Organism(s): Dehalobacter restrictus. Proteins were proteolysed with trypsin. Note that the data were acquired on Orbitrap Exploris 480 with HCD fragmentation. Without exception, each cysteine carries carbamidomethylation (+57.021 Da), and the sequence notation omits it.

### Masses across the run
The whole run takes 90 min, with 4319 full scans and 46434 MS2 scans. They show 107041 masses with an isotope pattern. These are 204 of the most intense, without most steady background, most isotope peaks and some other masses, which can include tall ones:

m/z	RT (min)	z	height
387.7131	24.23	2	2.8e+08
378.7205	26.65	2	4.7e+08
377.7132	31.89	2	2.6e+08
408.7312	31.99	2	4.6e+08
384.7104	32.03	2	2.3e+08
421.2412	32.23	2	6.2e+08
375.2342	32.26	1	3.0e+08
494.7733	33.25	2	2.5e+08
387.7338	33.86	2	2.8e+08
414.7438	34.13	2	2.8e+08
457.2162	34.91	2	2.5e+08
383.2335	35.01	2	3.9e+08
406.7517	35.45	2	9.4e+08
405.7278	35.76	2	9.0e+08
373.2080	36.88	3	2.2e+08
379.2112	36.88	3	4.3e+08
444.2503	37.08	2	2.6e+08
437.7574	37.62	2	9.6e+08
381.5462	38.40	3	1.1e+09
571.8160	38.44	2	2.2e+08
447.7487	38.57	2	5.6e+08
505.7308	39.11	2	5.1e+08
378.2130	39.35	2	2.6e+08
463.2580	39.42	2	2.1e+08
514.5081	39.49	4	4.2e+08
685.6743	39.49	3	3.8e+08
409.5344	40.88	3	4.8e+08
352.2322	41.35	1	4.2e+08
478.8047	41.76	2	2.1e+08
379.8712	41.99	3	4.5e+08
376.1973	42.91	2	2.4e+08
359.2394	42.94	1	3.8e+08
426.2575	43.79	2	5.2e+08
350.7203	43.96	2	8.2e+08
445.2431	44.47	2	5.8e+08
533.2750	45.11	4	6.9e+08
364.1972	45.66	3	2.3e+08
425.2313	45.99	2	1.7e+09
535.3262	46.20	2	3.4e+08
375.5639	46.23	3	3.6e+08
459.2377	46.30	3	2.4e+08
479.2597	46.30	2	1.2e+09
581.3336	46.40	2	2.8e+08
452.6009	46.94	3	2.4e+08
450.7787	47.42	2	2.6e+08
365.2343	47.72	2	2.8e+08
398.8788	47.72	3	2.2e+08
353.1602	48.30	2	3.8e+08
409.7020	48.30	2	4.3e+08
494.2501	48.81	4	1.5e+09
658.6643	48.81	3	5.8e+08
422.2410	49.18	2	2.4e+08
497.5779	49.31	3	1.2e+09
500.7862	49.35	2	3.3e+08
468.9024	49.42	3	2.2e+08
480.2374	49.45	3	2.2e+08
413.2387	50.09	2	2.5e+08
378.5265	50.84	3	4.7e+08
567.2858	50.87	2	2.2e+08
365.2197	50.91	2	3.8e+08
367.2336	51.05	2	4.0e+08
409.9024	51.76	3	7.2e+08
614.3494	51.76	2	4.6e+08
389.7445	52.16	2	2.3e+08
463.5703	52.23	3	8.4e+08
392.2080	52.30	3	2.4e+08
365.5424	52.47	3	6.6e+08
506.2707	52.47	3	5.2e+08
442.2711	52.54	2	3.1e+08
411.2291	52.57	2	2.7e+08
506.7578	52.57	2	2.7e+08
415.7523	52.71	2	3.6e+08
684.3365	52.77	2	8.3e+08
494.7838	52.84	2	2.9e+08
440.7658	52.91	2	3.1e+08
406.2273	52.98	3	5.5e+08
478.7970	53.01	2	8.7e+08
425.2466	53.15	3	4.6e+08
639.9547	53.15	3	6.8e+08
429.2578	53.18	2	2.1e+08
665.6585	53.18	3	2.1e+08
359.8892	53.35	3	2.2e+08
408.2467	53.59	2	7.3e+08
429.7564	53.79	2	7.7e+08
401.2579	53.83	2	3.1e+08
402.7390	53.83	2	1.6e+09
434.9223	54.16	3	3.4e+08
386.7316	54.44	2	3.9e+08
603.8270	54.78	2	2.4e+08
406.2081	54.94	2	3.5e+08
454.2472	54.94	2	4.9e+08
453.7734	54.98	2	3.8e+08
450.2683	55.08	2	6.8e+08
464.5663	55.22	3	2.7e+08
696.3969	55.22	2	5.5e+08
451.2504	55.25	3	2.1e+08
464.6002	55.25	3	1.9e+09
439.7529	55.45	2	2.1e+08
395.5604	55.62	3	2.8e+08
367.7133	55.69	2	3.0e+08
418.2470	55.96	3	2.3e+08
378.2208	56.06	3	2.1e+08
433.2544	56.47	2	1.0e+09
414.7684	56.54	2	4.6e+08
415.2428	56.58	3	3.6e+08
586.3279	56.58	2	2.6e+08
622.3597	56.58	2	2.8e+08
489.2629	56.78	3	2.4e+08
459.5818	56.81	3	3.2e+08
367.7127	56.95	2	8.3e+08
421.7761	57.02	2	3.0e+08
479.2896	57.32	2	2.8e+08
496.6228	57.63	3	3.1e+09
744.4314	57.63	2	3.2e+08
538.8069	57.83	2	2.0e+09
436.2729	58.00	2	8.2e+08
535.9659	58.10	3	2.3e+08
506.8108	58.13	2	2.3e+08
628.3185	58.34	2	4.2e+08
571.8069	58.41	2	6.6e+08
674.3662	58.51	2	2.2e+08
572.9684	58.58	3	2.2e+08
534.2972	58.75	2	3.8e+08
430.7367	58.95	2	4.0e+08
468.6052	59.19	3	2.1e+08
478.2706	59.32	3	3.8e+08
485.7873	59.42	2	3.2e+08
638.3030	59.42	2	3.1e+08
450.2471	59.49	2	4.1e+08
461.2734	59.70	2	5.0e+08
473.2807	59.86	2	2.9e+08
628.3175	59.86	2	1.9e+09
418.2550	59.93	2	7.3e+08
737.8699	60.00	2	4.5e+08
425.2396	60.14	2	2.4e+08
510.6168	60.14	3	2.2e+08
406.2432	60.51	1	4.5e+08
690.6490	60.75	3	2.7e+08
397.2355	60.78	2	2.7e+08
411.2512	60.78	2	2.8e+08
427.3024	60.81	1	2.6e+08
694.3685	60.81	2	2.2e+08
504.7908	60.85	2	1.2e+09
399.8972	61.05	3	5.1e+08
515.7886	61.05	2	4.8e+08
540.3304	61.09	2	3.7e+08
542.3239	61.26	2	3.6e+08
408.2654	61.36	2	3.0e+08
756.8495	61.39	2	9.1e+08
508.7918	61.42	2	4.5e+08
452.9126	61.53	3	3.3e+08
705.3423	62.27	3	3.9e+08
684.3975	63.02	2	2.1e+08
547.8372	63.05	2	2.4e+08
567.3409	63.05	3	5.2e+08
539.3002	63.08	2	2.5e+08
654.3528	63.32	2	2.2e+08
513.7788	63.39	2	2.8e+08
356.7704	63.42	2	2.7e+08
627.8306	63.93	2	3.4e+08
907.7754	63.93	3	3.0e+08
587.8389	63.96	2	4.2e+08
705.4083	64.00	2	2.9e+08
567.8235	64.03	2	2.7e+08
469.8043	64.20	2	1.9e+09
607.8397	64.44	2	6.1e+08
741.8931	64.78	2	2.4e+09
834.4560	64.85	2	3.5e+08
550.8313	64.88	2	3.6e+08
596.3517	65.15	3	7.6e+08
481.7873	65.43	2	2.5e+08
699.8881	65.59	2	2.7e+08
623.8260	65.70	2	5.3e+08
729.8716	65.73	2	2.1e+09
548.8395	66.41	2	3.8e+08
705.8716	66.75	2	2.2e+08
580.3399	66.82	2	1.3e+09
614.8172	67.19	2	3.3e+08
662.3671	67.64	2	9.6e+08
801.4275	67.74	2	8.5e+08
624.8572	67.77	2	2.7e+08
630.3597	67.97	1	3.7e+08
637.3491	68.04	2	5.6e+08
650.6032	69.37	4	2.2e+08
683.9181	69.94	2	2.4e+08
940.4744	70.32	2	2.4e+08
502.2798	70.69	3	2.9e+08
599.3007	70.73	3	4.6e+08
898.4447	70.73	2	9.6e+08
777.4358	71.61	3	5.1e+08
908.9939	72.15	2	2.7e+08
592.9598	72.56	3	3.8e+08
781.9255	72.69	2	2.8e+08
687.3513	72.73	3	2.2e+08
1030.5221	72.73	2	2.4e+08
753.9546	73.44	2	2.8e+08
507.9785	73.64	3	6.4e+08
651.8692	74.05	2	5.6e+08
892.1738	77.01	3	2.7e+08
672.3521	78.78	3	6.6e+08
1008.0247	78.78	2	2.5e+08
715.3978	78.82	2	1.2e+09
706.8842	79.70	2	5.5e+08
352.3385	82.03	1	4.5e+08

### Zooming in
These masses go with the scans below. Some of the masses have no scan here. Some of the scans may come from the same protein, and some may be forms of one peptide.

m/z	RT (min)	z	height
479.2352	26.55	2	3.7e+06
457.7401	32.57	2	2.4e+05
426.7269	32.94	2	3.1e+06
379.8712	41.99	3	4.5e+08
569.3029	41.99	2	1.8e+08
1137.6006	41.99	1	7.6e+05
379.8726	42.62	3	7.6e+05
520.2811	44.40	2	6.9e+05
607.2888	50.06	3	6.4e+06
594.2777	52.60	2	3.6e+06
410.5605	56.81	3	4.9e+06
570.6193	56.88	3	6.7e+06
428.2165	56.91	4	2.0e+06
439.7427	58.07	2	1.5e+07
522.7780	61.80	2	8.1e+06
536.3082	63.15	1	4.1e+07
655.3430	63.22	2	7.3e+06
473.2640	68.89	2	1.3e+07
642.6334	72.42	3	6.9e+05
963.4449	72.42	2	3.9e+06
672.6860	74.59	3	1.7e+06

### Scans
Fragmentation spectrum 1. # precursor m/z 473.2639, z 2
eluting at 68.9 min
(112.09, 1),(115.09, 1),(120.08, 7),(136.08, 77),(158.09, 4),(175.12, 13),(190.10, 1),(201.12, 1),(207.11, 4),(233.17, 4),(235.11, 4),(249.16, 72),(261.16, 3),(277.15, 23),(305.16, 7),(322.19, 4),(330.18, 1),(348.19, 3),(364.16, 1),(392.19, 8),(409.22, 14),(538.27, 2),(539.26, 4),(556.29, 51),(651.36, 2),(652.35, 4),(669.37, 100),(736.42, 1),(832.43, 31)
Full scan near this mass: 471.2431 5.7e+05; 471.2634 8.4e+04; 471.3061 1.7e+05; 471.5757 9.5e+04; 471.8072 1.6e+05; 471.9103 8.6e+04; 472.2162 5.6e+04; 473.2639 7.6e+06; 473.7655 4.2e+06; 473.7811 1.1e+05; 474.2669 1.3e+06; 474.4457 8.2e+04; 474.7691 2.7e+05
Ranked matches: {"LYLFSFR": "confident"}
From: NADPH-dependent 7-cyano-7-deazaguanine reductase (queF, A0A857DFD1)
Assigned peaks: immonium R-NH3 = 112.09 | immonium F = 120.08 | immonium Y = 136.08 | y1-NH3 = 158.09 | y1 = 175.12 | internal FS-CO = 207.11 | internal LF-CO = 233.17 | internal FS = 235.11 | a2 = 249.16 | internal LF = 261.16 | b2 = 277.15 | y2-NH3 = 305.16 | y2 = 322.19 | internal LFS-H2O = 330.18 | internal LFS = 348.19 | y3-NH3 = 392.19 | y3 = 409.22 | y4-H2O = 538.27 | y4-NH3 = 539.26 | y4 = 556.29 | y5-H2O = 651.36 | y5-NH3 = 652.35 | y5 = 669.37 | y6 = 832.43

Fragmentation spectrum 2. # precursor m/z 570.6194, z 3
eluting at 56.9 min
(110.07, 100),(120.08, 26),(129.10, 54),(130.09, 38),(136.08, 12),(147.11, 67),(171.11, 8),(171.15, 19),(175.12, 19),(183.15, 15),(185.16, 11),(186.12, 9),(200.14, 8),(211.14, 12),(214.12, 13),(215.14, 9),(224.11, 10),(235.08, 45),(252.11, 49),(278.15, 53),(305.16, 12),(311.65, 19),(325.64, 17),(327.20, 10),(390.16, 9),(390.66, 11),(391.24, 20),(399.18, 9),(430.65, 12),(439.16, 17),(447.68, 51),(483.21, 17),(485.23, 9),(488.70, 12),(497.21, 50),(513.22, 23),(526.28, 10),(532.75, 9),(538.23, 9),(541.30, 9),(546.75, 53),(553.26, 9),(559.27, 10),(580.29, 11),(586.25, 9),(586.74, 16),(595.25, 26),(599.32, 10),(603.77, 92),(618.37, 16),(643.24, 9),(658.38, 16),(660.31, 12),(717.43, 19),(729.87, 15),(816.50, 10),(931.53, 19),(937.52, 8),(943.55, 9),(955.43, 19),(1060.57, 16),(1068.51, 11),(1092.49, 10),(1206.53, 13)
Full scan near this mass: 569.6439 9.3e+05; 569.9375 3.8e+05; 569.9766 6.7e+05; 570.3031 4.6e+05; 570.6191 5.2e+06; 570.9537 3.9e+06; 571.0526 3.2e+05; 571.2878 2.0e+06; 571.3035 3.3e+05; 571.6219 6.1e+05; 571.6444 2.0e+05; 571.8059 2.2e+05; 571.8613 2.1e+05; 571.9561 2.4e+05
Ranked matches: {"NHGGFHEDVVNIIMK": "confident"}
From: NADPH-dependent 7-cyano-7-deazaguanine reductase (queF, A0A857DFD1)
Assigned peaks: immonium H = 110.07 | immonium F = 120.08 | y1-H2O = 129.10 | y1-NH3 = 130.09 | y1 = 147.11 | internal VN-CO = 186.12 | internal VN = 214.12 | a2 = 224.11 | b2-NH3 = 235.08 | b2 = 252.11 | y2 = 278.15 | b6++ = 325.64 | internal VNI = 327.20 | b7++ = 390.16 | y3 = 391.24 | internal HGGF = 399.18 | b8-NH3++ = 439.16 | b8++ = 447.68 | a5 = 485.23 | b9-NH3++ = 488.70 | b9++ = 497.21 | b5 = 513.22 | b10-NH3++ = 538.23 | b10++ = 546.75 | b11-NH3++ = 595.25 | y10++ = 599.32 | b11++ = 603.77 | y5 = 618.37 | b12++ = 660.31 | y6 = 717.43 | y13++ = 729.87 | y7 = 816.50 | y8 = 931.53 | y9 = 1060.57 | b10 = 1092.49 | b11 = 1206.53

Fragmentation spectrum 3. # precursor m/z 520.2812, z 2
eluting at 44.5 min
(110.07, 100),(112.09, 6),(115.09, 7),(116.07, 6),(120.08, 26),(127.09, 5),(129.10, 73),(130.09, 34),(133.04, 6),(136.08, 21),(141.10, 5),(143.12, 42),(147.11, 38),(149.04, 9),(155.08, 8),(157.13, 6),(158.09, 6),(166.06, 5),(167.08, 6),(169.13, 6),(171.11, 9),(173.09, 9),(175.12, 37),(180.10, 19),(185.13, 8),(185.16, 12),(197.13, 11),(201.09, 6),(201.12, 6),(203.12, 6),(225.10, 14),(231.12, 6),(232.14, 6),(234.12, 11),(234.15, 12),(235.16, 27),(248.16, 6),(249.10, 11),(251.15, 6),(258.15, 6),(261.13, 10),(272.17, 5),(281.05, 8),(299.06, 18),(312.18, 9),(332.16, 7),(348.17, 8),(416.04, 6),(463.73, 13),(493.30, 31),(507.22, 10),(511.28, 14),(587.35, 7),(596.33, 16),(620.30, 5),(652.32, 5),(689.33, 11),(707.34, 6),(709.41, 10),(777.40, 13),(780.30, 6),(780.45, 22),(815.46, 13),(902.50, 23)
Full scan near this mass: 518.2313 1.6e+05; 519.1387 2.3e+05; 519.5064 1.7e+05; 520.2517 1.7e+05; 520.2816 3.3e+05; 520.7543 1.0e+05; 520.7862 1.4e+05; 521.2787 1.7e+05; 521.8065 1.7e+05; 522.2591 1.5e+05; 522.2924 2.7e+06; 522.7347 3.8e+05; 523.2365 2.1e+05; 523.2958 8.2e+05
Ranked matches: {"HSIDVVVDR": "fairly confident"}
From: UvrABC system protein A (uvrA, A0A857DLL7)
Assigned peaks: immonium H = 110.07 | immonium R-NH3 = 112.09 | y1-NH3 = 158.09 | y1 = 175.12 | b2 = 225.10 | precursor-H2O++ = 511.28 | y5 = 587.35 | y7 = 815.46 | y8 = 902.50

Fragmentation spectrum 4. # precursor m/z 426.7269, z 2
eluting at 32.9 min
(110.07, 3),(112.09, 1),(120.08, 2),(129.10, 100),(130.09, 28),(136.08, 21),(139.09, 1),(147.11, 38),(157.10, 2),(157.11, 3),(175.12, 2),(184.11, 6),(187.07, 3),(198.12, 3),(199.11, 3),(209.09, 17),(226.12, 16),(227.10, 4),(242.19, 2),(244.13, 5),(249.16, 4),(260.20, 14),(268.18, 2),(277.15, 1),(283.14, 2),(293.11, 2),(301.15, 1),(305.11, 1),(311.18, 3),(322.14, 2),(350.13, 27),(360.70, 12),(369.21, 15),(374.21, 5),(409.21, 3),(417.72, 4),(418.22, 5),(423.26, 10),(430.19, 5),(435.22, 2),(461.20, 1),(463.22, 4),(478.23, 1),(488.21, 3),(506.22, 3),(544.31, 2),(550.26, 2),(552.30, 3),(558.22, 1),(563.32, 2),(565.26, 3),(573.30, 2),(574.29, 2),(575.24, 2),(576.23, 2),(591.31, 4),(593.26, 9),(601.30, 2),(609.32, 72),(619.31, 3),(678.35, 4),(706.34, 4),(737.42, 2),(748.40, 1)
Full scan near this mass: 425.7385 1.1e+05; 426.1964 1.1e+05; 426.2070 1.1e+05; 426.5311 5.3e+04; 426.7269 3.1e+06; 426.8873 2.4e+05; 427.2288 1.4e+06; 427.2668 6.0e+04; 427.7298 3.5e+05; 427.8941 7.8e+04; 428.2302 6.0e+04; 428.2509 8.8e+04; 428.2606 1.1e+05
Ranked matches: {"DKGEYLK": "confident"}
From: Methionine synthase (metH, A0A857DLU9)
Assigned peaks: y1-H2O = 129.10 | y1-NH3 = 130.09 | immonium Y = 136.08 | y1 = 147.11 | internal GE = 187.07 | b2-H2O = 226.12 | b2-NH3 = 227.10 | y2-H2O = 242.19 | b2 = 244.13 | internal YL-CO = 249.16 | y2 = 260.20 | internal YL = 277.15 | b3-H2O = 283.14 | internal EY = 293.11 | b3 = 301.15 | internal GEY = 350.13 | y6-NH3++ = 360.70 | y6++ = 369.21 | precursor-H2O++ = 417.72 | precursor-NH3++ = 418.22 | y3 = 423.26 | b4 = 430.19 | internal GEYL = 463.22 | internal KGEY = 478.23 | y4 = 552.30 | a5 = 565.26 | b5-H2O = 575.24 | b5-NH3 = 576.23 | y5-H2O = 591.31 | b5 = 593.26 | y5 = 609.32 | a6 = 678.35 | b6 = 706.34 | y6 = 737.42

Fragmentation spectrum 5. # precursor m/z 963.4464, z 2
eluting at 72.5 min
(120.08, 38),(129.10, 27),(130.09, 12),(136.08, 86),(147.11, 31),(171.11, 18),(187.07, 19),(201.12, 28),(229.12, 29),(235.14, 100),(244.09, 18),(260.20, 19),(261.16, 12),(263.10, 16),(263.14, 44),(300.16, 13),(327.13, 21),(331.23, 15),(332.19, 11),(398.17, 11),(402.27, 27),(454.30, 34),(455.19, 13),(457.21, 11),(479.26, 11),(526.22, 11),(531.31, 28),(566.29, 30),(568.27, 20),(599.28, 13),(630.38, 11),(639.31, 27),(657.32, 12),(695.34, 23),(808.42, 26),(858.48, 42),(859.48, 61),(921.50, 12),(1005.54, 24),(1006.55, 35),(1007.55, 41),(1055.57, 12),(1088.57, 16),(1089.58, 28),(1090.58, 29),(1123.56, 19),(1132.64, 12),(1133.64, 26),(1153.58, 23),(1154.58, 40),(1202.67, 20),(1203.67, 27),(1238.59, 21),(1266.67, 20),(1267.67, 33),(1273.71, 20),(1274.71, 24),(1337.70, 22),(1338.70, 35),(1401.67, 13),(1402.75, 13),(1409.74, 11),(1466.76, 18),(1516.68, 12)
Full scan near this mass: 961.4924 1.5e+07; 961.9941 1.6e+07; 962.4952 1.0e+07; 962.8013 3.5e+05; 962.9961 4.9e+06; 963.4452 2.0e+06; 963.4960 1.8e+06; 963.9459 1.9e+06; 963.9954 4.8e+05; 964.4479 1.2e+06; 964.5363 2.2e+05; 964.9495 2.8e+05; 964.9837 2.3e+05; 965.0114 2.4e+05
Ranked matches: {"YVFDYDSDILESFANK": "confident"}
From: NADPH-dependent 7-cyano-7-deazaguanine reductase (queF, A0A857DFD1)
Assigned peaks: immonium F = 120.08 | y1-H2O = 129.10 | y1-NH3 = 130.09 | immonium Y = 136.08 | y1 = 147.11 | a2 = 235.14 | y2 = 261.16 | b2 = 263.14 | y3 = 332.19 | y4 = 479.26 | y5 = 566.29 | y6 = 695.34 | y7 = 808.42 | y8 = 921.50 | y10 = 1123.56 | y11 = 1238.59 | y13 = 1516.68

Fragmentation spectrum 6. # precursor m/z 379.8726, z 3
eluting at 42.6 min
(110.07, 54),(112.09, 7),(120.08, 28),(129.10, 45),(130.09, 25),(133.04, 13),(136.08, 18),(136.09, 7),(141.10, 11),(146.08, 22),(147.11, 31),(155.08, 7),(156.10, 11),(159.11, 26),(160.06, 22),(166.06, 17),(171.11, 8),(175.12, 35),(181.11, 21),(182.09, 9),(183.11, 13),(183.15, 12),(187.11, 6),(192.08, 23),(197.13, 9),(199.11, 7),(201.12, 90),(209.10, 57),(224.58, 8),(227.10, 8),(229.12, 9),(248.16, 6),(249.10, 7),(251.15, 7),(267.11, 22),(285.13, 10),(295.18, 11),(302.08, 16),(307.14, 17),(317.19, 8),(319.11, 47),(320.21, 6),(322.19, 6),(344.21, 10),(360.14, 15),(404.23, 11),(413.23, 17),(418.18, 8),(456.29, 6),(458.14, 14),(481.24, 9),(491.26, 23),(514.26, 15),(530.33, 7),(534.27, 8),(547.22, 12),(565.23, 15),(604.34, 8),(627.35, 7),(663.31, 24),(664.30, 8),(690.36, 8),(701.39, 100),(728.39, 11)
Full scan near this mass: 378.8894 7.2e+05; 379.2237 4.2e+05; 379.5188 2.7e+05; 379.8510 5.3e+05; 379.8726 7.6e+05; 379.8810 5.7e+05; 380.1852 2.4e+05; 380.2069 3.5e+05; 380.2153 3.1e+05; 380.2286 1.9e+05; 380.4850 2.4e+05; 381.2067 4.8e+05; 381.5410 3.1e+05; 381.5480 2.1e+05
Ranked matches: {"DIAHPISSAAR": "confident"}
Assigned peaks: immonium H = 110.07 | immonium R-NH3 = 112.09 | y1 = 175.12 | a2 = 201.12 | b2 = 229.12 | y3 = 317.19 | internal IAH = 322.19 | y4 = 404.23 | y5 = 491.26 | b5 = 534.27 | y6 = 604.34 | y7 = 701.39

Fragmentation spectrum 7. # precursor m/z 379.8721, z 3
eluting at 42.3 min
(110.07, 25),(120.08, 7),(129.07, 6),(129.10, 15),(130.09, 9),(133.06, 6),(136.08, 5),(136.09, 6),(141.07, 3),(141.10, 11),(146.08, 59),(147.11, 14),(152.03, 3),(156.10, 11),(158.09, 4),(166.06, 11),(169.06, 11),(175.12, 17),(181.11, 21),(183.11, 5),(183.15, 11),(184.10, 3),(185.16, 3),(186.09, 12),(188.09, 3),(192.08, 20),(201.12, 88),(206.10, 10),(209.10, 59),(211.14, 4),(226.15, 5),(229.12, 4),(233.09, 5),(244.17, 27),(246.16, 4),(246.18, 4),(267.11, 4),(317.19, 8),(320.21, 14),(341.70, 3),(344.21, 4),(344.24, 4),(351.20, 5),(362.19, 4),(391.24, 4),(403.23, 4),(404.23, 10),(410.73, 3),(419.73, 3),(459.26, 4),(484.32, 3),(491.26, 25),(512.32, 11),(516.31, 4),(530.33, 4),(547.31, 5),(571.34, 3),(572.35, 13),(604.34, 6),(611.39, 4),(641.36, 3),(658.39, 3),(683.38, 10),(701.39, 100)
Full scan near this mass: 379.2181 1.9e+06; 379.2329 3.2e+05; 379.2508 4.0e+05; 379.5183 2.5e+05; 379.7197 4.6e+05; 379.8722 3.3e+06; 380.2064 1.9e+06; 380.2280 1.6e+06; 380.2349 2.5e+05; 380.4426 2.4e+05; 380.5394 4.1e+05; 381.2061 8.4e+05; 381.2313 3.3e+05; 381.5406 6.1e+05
Same precursor as scan 6 and at about the same time. The peaks in common include scan 6's b2, y1, y3, y4, y5, y6 and y7.
Ranked matches: {"DIAHPISSAAR": "confident"}
Assigned peaks: immonium H = 110.07 | y1-NH3 = 158.09 | y1 = 175.12 | internal AH-CO = 181.11 | internal PI-CO = 183.15 | a2 = 201.12 | internal AH = 209.10 | internal PI = 211.14 | b2 = 229.12 | y2 = 246.16 | y3 = 317.19 | y7++ = 351.20 | y4 = 404.23 | y8-H2O++ = 410.73 | y8++ = 419.73 | y5 = 491.26 | y6 = 604.34 | y7-H2O = 683.38 | y7 = 701.39

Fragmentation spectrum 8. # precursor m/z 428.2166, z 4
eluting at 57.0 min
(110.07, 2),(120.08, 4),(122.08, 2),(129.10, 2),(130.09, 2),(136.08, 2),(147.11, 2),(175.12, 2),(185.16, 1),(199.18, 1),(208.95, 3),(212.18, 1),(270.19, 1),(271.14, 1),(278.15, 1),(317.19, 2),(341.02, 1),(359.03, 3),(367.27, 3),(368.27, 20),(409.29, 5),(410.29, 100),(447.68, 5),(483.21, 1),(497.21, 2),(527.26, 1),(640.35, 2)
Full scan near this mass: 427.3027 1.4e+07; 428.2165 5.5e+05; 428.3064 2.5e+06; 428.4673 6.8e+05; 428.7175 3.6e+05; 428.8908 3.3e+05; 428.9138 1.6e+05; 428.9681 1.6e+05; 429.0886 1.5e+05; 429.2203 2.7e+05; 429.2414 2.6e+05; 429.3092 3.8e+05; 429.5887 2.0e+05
Same neutral mass as scan 2, at another charge and at about the same time. Shared peaks include that scan's b8++, b9++, y1 and y2.
Ranked matches: {"NHGGFHEDVVNIIMK": "fairly confident"}
From: NADPH-dependent 7-cyano-7-deazaguanine reductase (queF, A0A857DFD1)
Assigned peaks: immonium H = 110.07 | immonium F = 120.08 | y1-H2O = 129.10 | y1-NH3 = 130.09 | y1 = 147.11 | y2 = 278.15 | b8++ = 447.68 | b9++ = 497.21

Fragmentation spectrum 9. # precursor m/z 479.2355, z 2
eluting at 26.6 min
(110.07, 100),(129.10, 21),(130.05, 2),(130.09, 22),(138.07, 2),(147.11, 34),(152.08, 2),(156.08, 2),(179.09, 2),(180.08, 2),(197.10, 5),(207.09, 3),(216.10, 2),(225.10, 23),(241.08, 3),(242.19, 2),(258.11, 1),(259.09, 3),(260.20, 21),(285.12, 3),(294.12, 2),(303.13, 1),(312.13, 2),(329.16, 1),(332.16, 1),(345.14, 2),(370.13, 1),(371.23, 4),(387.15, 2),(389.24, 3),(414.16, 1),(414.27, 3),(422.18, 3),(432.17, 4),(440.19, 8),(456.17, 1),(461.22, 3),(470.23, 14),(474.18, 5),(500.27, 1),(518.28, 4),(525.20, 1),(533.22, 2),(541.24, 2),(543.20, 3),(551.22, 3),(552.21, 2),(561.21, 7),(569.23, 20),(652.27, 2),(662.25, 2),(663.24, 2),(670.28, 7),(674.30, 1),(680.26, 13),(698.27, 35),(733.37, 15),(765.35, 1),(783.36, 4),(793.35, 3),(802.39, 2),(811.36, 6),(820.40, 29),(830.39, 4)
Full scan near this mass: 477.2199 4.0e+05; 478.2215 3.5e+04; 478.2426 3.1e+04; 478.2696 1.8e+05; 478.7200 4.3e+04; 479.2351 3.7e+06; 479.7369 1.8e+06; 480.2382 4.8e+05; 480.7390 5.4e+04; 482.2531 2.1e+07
Ranked matches: {"HSSQEEIK": "confident"}
From: Methionine synthase (metH, A0A857DLU9)
Assigned peaks: immonium H = 110.07 | y1-H2O = 129.10 | y1-NH3 = 130.09 | y1 = 147.11 | a2 = 197.10 | b2-H2O = 207.09 | internal SQ = 216.10 | b2 = 225.10 | internal EE-H2O = 241.08 | y2-H2O = 242.19 | internal QE = 258.11 | internal EE = 259.09 | y2 = 260.20 | b5++ = 285.12 | b3-H2O = 294.12 | internal SSQ = 303.13 | b3 = 312.13 | internal SQE = 345.14 | y3-H2O = 371.23 | internal QEE = 387.15 | y3 = 389.24 | b4-H2O = 422.18 | internal SSQE = 432.17 | b4 = 440.19 | precursor-H2O++ = 470.23 | internal SQEE = 474.18 | y4-H2O = 500.27 | y4 = 518.28 | a5 = 541.24 | b5-H2O = 551.22 | b5 = 569.23 | a6 = 670.28 | b6-H2O = 680.26 | b6 = 698.27 | y6 = 733.37 | a7 = 783.36 | b7-H2O = 793.35 | y7-H2O = 802.39 | b7 = 811.36 | y7 = 820.40

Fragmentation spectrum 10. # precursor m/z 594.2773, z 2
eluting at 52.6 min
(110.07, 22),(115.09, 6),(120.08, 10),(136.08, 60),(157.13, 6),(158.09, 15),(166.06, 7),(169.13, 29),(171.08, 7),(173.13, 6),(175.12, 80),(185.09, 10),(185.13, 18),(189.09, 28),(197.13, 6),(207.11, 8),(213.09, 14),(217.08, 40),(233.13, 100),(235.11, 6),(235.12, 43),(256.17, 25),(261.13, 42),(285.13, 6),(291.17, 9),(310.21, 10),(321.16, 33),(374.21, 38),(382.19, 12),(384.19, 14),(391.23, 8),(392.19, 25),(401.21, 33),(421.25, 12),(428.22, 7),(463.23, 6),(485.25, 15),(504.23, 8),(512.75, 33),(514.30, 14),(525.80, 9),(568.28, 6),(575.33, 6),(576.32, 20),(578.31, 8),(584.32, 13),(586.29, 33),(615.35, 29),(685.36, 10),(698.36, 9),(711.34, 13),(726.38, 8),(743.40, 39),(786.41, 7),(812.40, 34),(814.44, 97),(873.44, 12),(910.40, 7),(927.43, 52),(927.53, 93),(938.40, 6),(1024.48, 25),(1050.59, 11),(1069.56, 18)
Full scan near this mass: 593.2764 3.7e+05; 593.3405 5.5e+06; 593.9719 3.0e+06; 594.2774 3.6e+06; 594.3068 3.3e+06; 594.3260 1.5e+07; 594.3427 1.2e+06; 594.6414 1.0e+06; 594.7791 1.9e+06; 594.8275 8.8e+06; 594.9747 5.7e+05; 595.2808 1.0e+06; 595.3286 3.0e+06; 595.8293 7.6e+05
Ranked matches: {"YPDNNYFVR": "confident"}
From: NADPH-dependent 7-cyano-7-deazaguanine reductase (queF, A0A857DFD1)
Assigned peaks: immonium F = 120.08 | immonium Y = 136.08 | y1-NH3 = 158.09 | y1 = 175.12 | y3 = 421.25 | y8-NH3++ = 504.23 | y8++ = 512.75 | y4 = 584.32 | y5 = 698.36 | y6 = 812.40 | y7-NH3 = 910.40 | y7 = 927.43 | y8 = 1024.48
Probably co-isolated: M[Oxidation]ILAQTLPER/2 at m/z 594.33, with b2 = 261.13 | b3 = 374.21 | y3 = 401.21 | y4 = 514.30 | y5 = 615.35 | y6 = 743.40 | y7 = 814.44 | y8 = 927.53

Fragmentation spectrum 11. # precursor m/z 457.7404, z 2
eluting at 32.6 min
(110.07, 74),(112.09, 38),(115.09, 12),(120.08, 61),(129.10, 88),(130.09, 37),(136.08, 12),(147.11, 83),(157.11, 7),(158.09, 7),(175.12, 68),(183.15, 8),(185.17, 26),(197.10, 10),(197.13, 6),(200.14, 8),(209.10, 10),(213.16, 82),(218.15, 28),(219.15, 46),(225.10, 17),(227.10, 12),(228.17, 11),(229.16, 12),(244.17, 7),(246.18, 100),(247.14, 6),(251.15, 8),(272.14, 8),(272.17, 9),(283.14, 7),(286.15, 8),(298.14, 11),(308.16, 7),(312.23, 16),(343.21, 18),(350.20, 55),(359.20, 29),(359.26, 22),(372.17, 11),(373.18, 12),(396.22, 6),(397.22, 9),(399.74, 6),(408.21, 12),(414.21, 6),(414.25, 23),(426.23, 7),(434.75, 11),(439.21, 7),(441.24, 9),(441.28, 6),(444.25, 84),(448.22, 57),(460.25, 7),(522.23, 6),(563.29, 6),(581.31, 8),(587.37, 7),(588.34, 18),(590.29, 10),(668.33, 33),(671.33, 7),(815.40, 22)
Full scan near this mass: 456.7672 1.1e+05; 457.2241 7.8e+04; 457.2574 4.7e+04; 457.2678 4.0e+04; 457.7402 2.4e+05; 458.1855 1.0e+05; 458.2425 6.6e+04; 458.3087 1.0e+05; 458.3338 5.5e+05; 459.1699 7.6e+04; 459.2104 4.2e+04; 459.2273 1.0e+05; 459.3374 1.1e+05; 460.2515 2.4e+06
Ranked matches: {"VFSHPEAK": "confident"}
From: Methionine synthase (metH, A0A857DLU9)
Assigned peaks: immonium H = 110.07 | immonium F = 120.08 | y1-H2O = 129.10 | y1-NH3 = 130.09 | y1 = 147.11 | y2-H2O = 200.14 | y2 = 218.15 | a2 = 219.15 | b2 = 247.14 | internal PEA = 298.14 | internal FSH = 372.17 | y7++ = 408.21 | y4-H2O = 426.23 | y4 = 444.25 | y5-H2O = 563.29 | y5 = 581.31 | y6 = 668.33 | y7 = 815.40

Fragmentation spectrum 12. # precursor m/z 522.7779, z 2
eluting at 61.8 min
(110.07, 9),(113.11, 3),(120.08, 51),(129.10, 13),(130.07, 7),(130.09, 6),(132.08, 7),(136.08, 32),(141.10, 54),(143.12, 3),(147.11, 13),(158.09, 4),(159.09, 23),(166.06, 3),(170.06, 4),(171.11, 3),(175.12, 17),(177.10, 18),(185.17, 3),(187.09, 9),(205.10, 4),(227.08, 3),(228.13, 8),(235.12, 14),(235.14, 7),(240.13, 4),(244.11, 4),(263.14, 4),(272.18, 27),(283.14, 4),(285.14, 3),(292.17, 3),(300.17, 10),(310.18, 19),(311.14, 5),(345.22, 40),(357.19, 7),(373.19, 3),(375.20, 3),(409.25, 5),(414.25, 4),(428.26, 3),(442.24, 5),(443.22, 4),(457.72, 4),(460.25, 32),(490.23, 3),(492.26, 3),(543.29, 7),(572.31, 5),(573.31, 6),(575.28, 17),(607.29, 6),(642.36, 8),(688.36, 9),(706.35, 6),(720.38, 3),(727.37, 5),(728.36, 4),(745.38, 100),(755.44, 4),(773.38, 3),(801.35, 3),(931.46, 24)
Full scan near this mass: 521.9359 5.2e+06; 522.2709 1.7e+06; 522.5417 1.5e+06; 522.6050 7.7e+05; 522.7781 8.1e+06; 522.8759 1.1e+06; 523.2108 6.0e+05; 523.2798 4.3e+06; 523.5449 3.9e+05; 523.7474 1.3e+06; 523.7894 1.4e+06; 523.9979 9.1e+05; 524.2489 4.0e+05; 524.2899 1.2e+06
Ranked matches: {"IWGIDN[Deamidated]GIR": "confident"}
From: Methionine synthase (metH, A0A857DLU9)
Assigned peaks: internal GI-CO = 143.12 | y1-NH3 = 158.09 | immonium W = 159.09 | internal GI = 171.11 | y1 = 175.12 | internal WG = 244.11 | a2 = 272.18 | b2 = 300.17 | y3 = 345.22 | b3 = 357.19 | y4-H2O = 442.24 | y4-NH3 = 443.22 | y8-NH3++ = 457.72 | y4 = 460.25 | y5 = 575.28 | y6 = 688.36 | y7-H2O = 727.37 | y7-NH3 = 728.36 | y7 = 745.38 | y8 = 931.46

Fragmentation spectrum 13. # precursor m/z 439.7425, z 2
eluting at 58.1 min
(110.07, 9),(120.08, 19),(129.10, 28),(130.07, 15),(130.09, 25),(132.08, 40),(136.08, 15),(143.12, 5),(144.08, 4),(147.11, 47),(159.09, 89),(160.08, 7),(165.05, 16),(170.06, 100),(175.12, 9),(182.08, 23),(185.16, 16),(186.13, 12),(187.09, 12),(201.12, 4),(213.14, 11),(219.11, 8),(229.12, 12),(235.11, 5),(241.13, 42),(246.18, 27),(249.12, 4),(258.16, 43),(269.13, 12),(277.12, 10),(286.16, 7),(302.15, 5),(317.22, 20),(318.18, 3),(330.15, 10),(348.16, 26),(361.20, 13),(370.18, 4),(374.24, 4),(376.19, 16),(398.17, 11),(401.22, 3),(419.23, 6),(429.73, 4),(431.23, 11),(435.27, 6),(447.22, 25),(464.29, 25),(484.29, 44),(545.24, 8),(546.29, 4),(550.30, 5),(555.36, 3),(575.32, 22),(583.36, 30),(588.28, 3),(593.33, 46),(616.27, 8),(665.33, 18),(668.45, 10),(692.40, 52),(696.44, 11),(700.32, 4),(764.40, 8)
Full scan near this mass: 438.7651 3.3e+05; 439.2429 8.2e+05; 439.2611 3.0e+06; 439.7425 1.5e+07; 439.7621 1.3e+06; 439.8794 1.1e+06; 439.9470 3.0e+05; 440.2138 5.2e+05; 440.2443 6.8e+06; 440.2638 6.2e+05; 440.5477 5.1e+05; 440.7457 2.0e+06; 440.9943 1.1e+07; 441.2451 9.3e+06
Ranked matches: {"WVEFAVK": "confident"}
From: NADPH-dependent 7-cyano-7-deazaguanine reductase (queF, A0A857DFD1)
Assigned peaks: immonium F = 120.08 | y1-H2O = 129.10 | y1-NH3 = 130.09 | y1 = 147.11 | immonium W = 159.09 | y2 = 246.18 | a2 = 258.16 | b2 = 286.16 | y3 = 317.22 | internal FAV = 318.18 | internal EFA-H2O = 330.15 | internal EFA = 348.16 | internal VEF = 376.19 | precursor-NH3++ = 431.23 | internal VEFA = 447.22 | y4 = 464.29 | y5-H2O = 575.32 | y5 = 593.33 | y6 = 692.40

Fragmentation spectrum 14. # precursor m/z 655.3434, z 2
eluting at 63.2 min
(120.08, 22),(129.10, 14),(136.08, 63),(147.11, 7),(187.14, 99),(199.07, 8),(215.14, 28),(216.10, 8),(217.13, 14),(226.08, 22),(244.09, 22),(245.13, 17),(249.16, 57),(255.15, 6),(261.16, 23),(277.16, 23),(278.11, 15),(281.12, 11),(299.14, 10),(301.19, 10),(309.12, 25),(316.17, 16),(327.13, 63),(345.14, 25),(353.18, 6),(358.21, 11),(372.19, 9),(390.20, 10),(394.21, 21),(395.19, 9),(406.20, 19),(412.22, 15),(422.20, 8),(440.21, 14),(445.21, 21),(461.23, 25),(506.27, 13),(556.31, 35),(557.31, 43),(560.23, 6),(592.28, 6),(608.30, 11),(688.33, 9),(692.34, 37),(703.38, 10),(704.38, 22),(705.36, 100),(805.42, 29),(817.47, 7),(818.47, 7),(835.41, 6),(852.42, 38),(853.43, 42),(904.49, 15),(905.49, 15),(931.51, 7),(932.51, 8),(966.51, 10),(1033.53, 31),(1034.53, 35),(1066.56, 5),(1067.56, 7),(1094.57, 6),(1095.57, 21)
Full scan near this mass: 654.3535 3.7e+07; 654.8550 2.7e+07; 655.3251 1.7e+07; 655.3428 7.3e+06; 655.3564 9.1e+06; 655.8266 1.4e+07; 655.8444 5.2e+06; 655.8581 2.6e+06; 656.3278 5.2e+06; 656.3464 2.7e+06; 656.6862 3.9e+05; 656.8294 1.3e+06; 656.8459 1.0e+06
Ranked matches: {"YIEVIGEFSPR": "confident"}
From: NADPH-dependent 7-cyano-7-deazaguanine reductase (queF, A0A857DFD1)
Assigned peaks: immonium F = 120.08 | immonium Y = 136.08 | a2 = 249.16 | y2-NH3 = 255.15 | b2 = 277.16 | y7-H2O++ = 394.21 | b3 = 406.20 | y4 = 506.27 | y6 = 692.34 | y7 = 805.42 | y8 = 904.49 | y8 isotope = 905.49 | y9 = 1033.53 | y9 isotope = 1034.53
Probably co-isolated: TIYNLFPTGPGK/2 at m/z 654.35, with y1 = 147.11 | b2 = 215.14 | y3 = 301.19 | y4 = 358.21 | y6 = 556.31 | y7 = 703.38

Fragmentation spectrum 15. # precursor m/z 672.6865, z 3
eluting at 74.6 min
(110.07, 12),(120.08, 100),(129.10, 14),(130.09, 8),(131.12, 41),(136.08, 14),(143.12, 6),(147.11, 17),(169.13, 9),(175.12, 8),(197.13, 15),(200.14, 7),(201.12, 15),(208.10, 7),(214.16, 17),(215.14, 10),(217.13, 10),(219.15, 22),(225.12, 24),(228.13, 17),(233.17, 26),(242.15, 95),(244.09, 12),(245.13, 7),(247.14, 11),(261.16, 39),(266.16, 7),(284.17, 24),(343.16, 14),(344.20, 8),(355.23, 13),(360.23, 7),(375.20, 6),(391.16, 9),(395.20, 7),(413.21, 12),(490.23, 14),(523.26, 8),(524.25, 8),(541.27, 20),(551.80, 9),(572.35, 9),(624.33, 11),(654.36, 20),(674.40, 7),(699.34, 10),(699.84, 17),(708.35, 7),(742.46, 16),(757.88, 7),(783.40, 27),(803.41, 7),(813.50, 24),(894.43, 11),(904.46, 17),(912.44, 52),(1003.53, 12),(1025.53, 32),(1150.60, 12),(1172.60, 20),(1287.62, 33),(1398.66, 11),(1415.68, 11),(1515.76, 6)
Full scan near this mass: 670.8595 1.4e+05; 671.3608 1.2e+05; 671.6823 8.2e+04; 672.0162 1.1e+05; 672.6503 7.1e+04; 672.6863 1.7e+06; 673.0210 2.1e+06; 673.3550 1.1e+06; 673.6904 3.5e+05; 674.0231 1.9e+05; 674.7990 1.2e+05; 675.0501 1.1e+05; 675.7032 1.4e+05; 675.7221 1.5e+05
Ranked matches: {"IQIFVQDFLEEIQEHK": "confident"}
From: Methionine synthase (metH, A0A857DLU9)
Assigned peaks: immonium H = 110.07 | immonium F = 120.08 | y1-H2O = 129.10 | y1-NH3 = 130.09 | y1 = 147.11 | internal VQ-CO = 200.14 | a2 = 214.16 | internal FV-CO = 219.15 | b2-NH3 = 225.12 | internal VQ = 228.13 | internal IF-CO = 233.17 | b2 = 242.15 | internal QD = 244.09 | internal FV = 247.14 | internal IF = 261.16 | y2-H2O = 266.16 | y2 = 284.17 | internal VQD = 343.16 | b3 = 355.23 | internal IFV = 360.23 | internal FVQ = 375.20 | internal QDF = 391.16 | y3-H2O = 395.20 | y3 = 413.21 | internal FVQD = 490.23 | y4-H2O = 523.26 | y4-NH3 = 524.25 | y4 = 541.27 | y5 = 654.36 | y11-H2O++ = 699.34 | y11-NH3++ = 699.84 | y11++ = 708.35 | y12++ = 757.88 | y6 = 783.40 | y7-H2O = 894.43 | y7 = 912.44 | y8 = 1025.53 | y9 = 1172.60 | y10 = 1287.62 | y11-NH3 = 1398.66 | y11 = 1415.68

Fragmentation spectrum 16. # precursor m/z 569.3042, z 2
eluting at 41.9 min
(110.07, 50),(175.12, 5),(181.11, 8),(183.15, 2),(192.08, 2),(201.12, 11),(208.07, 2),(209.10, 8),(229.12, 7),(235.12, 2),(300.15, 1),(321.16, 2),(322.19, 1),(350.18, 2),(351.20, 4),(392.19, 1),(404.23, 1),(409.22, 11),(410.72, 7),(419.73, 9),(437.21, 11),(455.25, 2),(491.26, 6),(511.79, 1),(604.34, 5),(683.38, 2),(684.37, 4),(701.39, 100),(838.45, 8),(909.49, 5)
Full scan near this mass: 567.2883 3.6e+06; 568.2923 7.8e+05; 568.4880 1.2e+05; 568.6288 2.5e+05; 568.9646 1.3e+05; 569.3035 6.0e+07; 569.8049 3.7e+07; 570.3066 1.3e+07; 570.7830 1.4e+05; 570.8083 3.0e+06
Same neutral mass as scan 7, in a different charge state and at about the same time. Shared peaks include that scan's b2, y1, y4, y5, y6, y7, y7++ and y8++.
Ranked matches: {"DIAHPISSAAR": "confident"}
Assigned peaks: immonium H = 110.07 | y1 = 175.12 | internal AH-CO = 181.11 | a2 = 201.12 | internal AH = 209.10 | b2 = 229.12 | internal HP = 235.12 | b3 = 300.15 | internal IAH = 322.19 | y7++ = 351.20 | y4 = 404.23 | a4 = 409.22 | y8-H2O++ = 410.72 | y8++ = 419.73 | b4 = 437.21 | y9++ = 455.25 | y5 = 491.26 | y10++ = 511.79 | y6 = 604.34 | y7-H2O = 683.38 | y7-NH3 = 684.37 | y7 = 701.39 | y8 = 838.45 | y9 = 909.49

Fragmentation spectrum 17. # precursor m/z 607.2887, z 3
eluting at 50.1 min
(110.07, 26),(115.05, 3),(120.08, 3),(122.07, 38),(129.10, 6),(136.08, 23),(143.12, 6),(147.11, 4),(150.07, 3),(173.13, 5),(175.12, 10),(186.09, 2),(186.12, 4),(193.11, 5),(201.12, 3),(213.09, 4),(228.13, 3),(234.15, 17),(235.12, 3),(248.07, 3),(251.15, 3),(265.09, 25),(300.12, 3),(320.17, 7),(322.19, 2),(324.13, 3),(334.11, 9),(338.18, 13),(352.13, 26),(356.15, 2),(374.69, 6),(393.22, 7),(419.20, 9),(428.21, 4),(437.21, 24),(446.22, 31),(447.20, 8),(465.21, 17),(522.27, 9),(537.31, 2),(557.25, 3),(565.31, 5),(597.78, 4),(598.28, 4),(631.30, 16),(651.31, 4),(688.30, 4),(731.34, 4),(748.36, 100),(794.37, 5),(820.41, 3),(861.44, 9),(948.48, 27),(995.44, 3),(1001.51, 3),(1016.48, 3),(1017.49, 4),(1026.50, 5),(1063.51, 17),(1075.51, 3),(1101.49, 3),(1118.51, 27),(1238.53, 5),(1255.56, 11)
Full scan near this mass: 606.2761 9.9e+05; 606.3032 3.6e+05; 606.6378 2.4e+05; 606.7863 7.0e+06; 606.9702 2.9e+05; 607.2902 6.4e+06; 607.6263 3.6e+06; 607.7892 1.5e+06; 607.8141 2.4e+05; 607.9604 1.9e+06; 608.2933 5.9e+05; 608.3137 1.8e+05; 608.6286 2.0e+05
Ranked matches: {"GGISIHPYSNYGQPDSK": "fairly confident"}
From: NADPH-dependent 7-cyano-7-deazaguanine reductase (queF, A0A857DFD1)
Assigned peaks: immonium H = 110.07 | b2 = 115.05 | y1-H2O = 129.10 | immonium Y = 136.08 | y1 = 147.11 | b3 = 228.13 | y2 = 234.15 | internal PDS = 300.12 | internal SIH-H2O = 320.17 | internal SIH = 338.18 | y4-H2O = 428.21 | y4 = 446.22 | a6 = 537.31 | y5-NH3 = 557.25 | b6 = 565.31 | y6 = 631.30 | y12-NH3++ = 688.30 | y7 = 794.37 | y9 = 995.44 | b10 = 1026.50 | y11-NH3 = 1238.53 | y11 = 1255.56

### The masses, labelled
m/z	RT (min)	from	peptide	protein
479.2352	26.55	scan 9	HSSQEEIK	metH
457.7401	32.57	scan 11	VFSHPEAK	metH
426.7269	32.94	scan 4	DKGEYLK	metH
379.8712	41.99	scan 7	DIAHPISSAAR	-
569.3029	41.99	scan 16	DIAHPISSAAR	-
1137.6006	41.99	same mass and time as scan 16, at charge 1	DIAHPISSAAR	-
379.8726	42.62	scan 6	DIAHPISSAAR	-
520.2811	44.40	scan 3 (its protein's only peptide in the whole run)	HSIDVVVDR	uvrA (rests on one peptide)
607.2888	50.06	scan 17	GGISIHPYSNYGQPDSK	queF
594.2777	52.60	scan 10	YPDNNYFVR	queF
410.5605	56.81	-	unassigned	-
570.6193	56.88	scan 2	NHGGFHEDVVNIIMK	queF
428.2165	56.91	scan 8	NHGGFHEDVVNIIMK	queF
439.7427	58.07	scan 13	WVEFAVK	queF
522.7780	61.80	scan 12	IWGIDN[Deamidated]GIR	metH
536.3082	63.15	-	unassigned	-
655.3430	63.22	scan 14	YIEVIGEFSPR	queF
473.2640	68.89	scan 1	LYLFSFR	queF
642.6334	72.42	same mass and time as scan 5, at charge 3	YVFDYDSDILESFANK	queF
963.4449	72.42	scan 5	YVFDYDSDILESFANK	queF
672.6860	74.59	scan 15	IQIFVQDFLEEIQEHK	metH

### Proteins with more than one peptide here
- Scans 1, 2, 5, 8, 10, 13, 14 and 17: 7 peptides of NADPH-dependent 7-cyano-7-deazaguanine reductase (queF, A0A857DFD1). These scans cover residues 19-43, 82-103 and 113-147 of its 154 residues.
- Scans 4, 9, 11, 12 and 15: 5 peptides of Methionine synthase (metH, A0A857DLU9). These scans cover residues 937-944, 964-979, 1077-1083, 1109-1117 and 1163-1170 of its 1176 residues.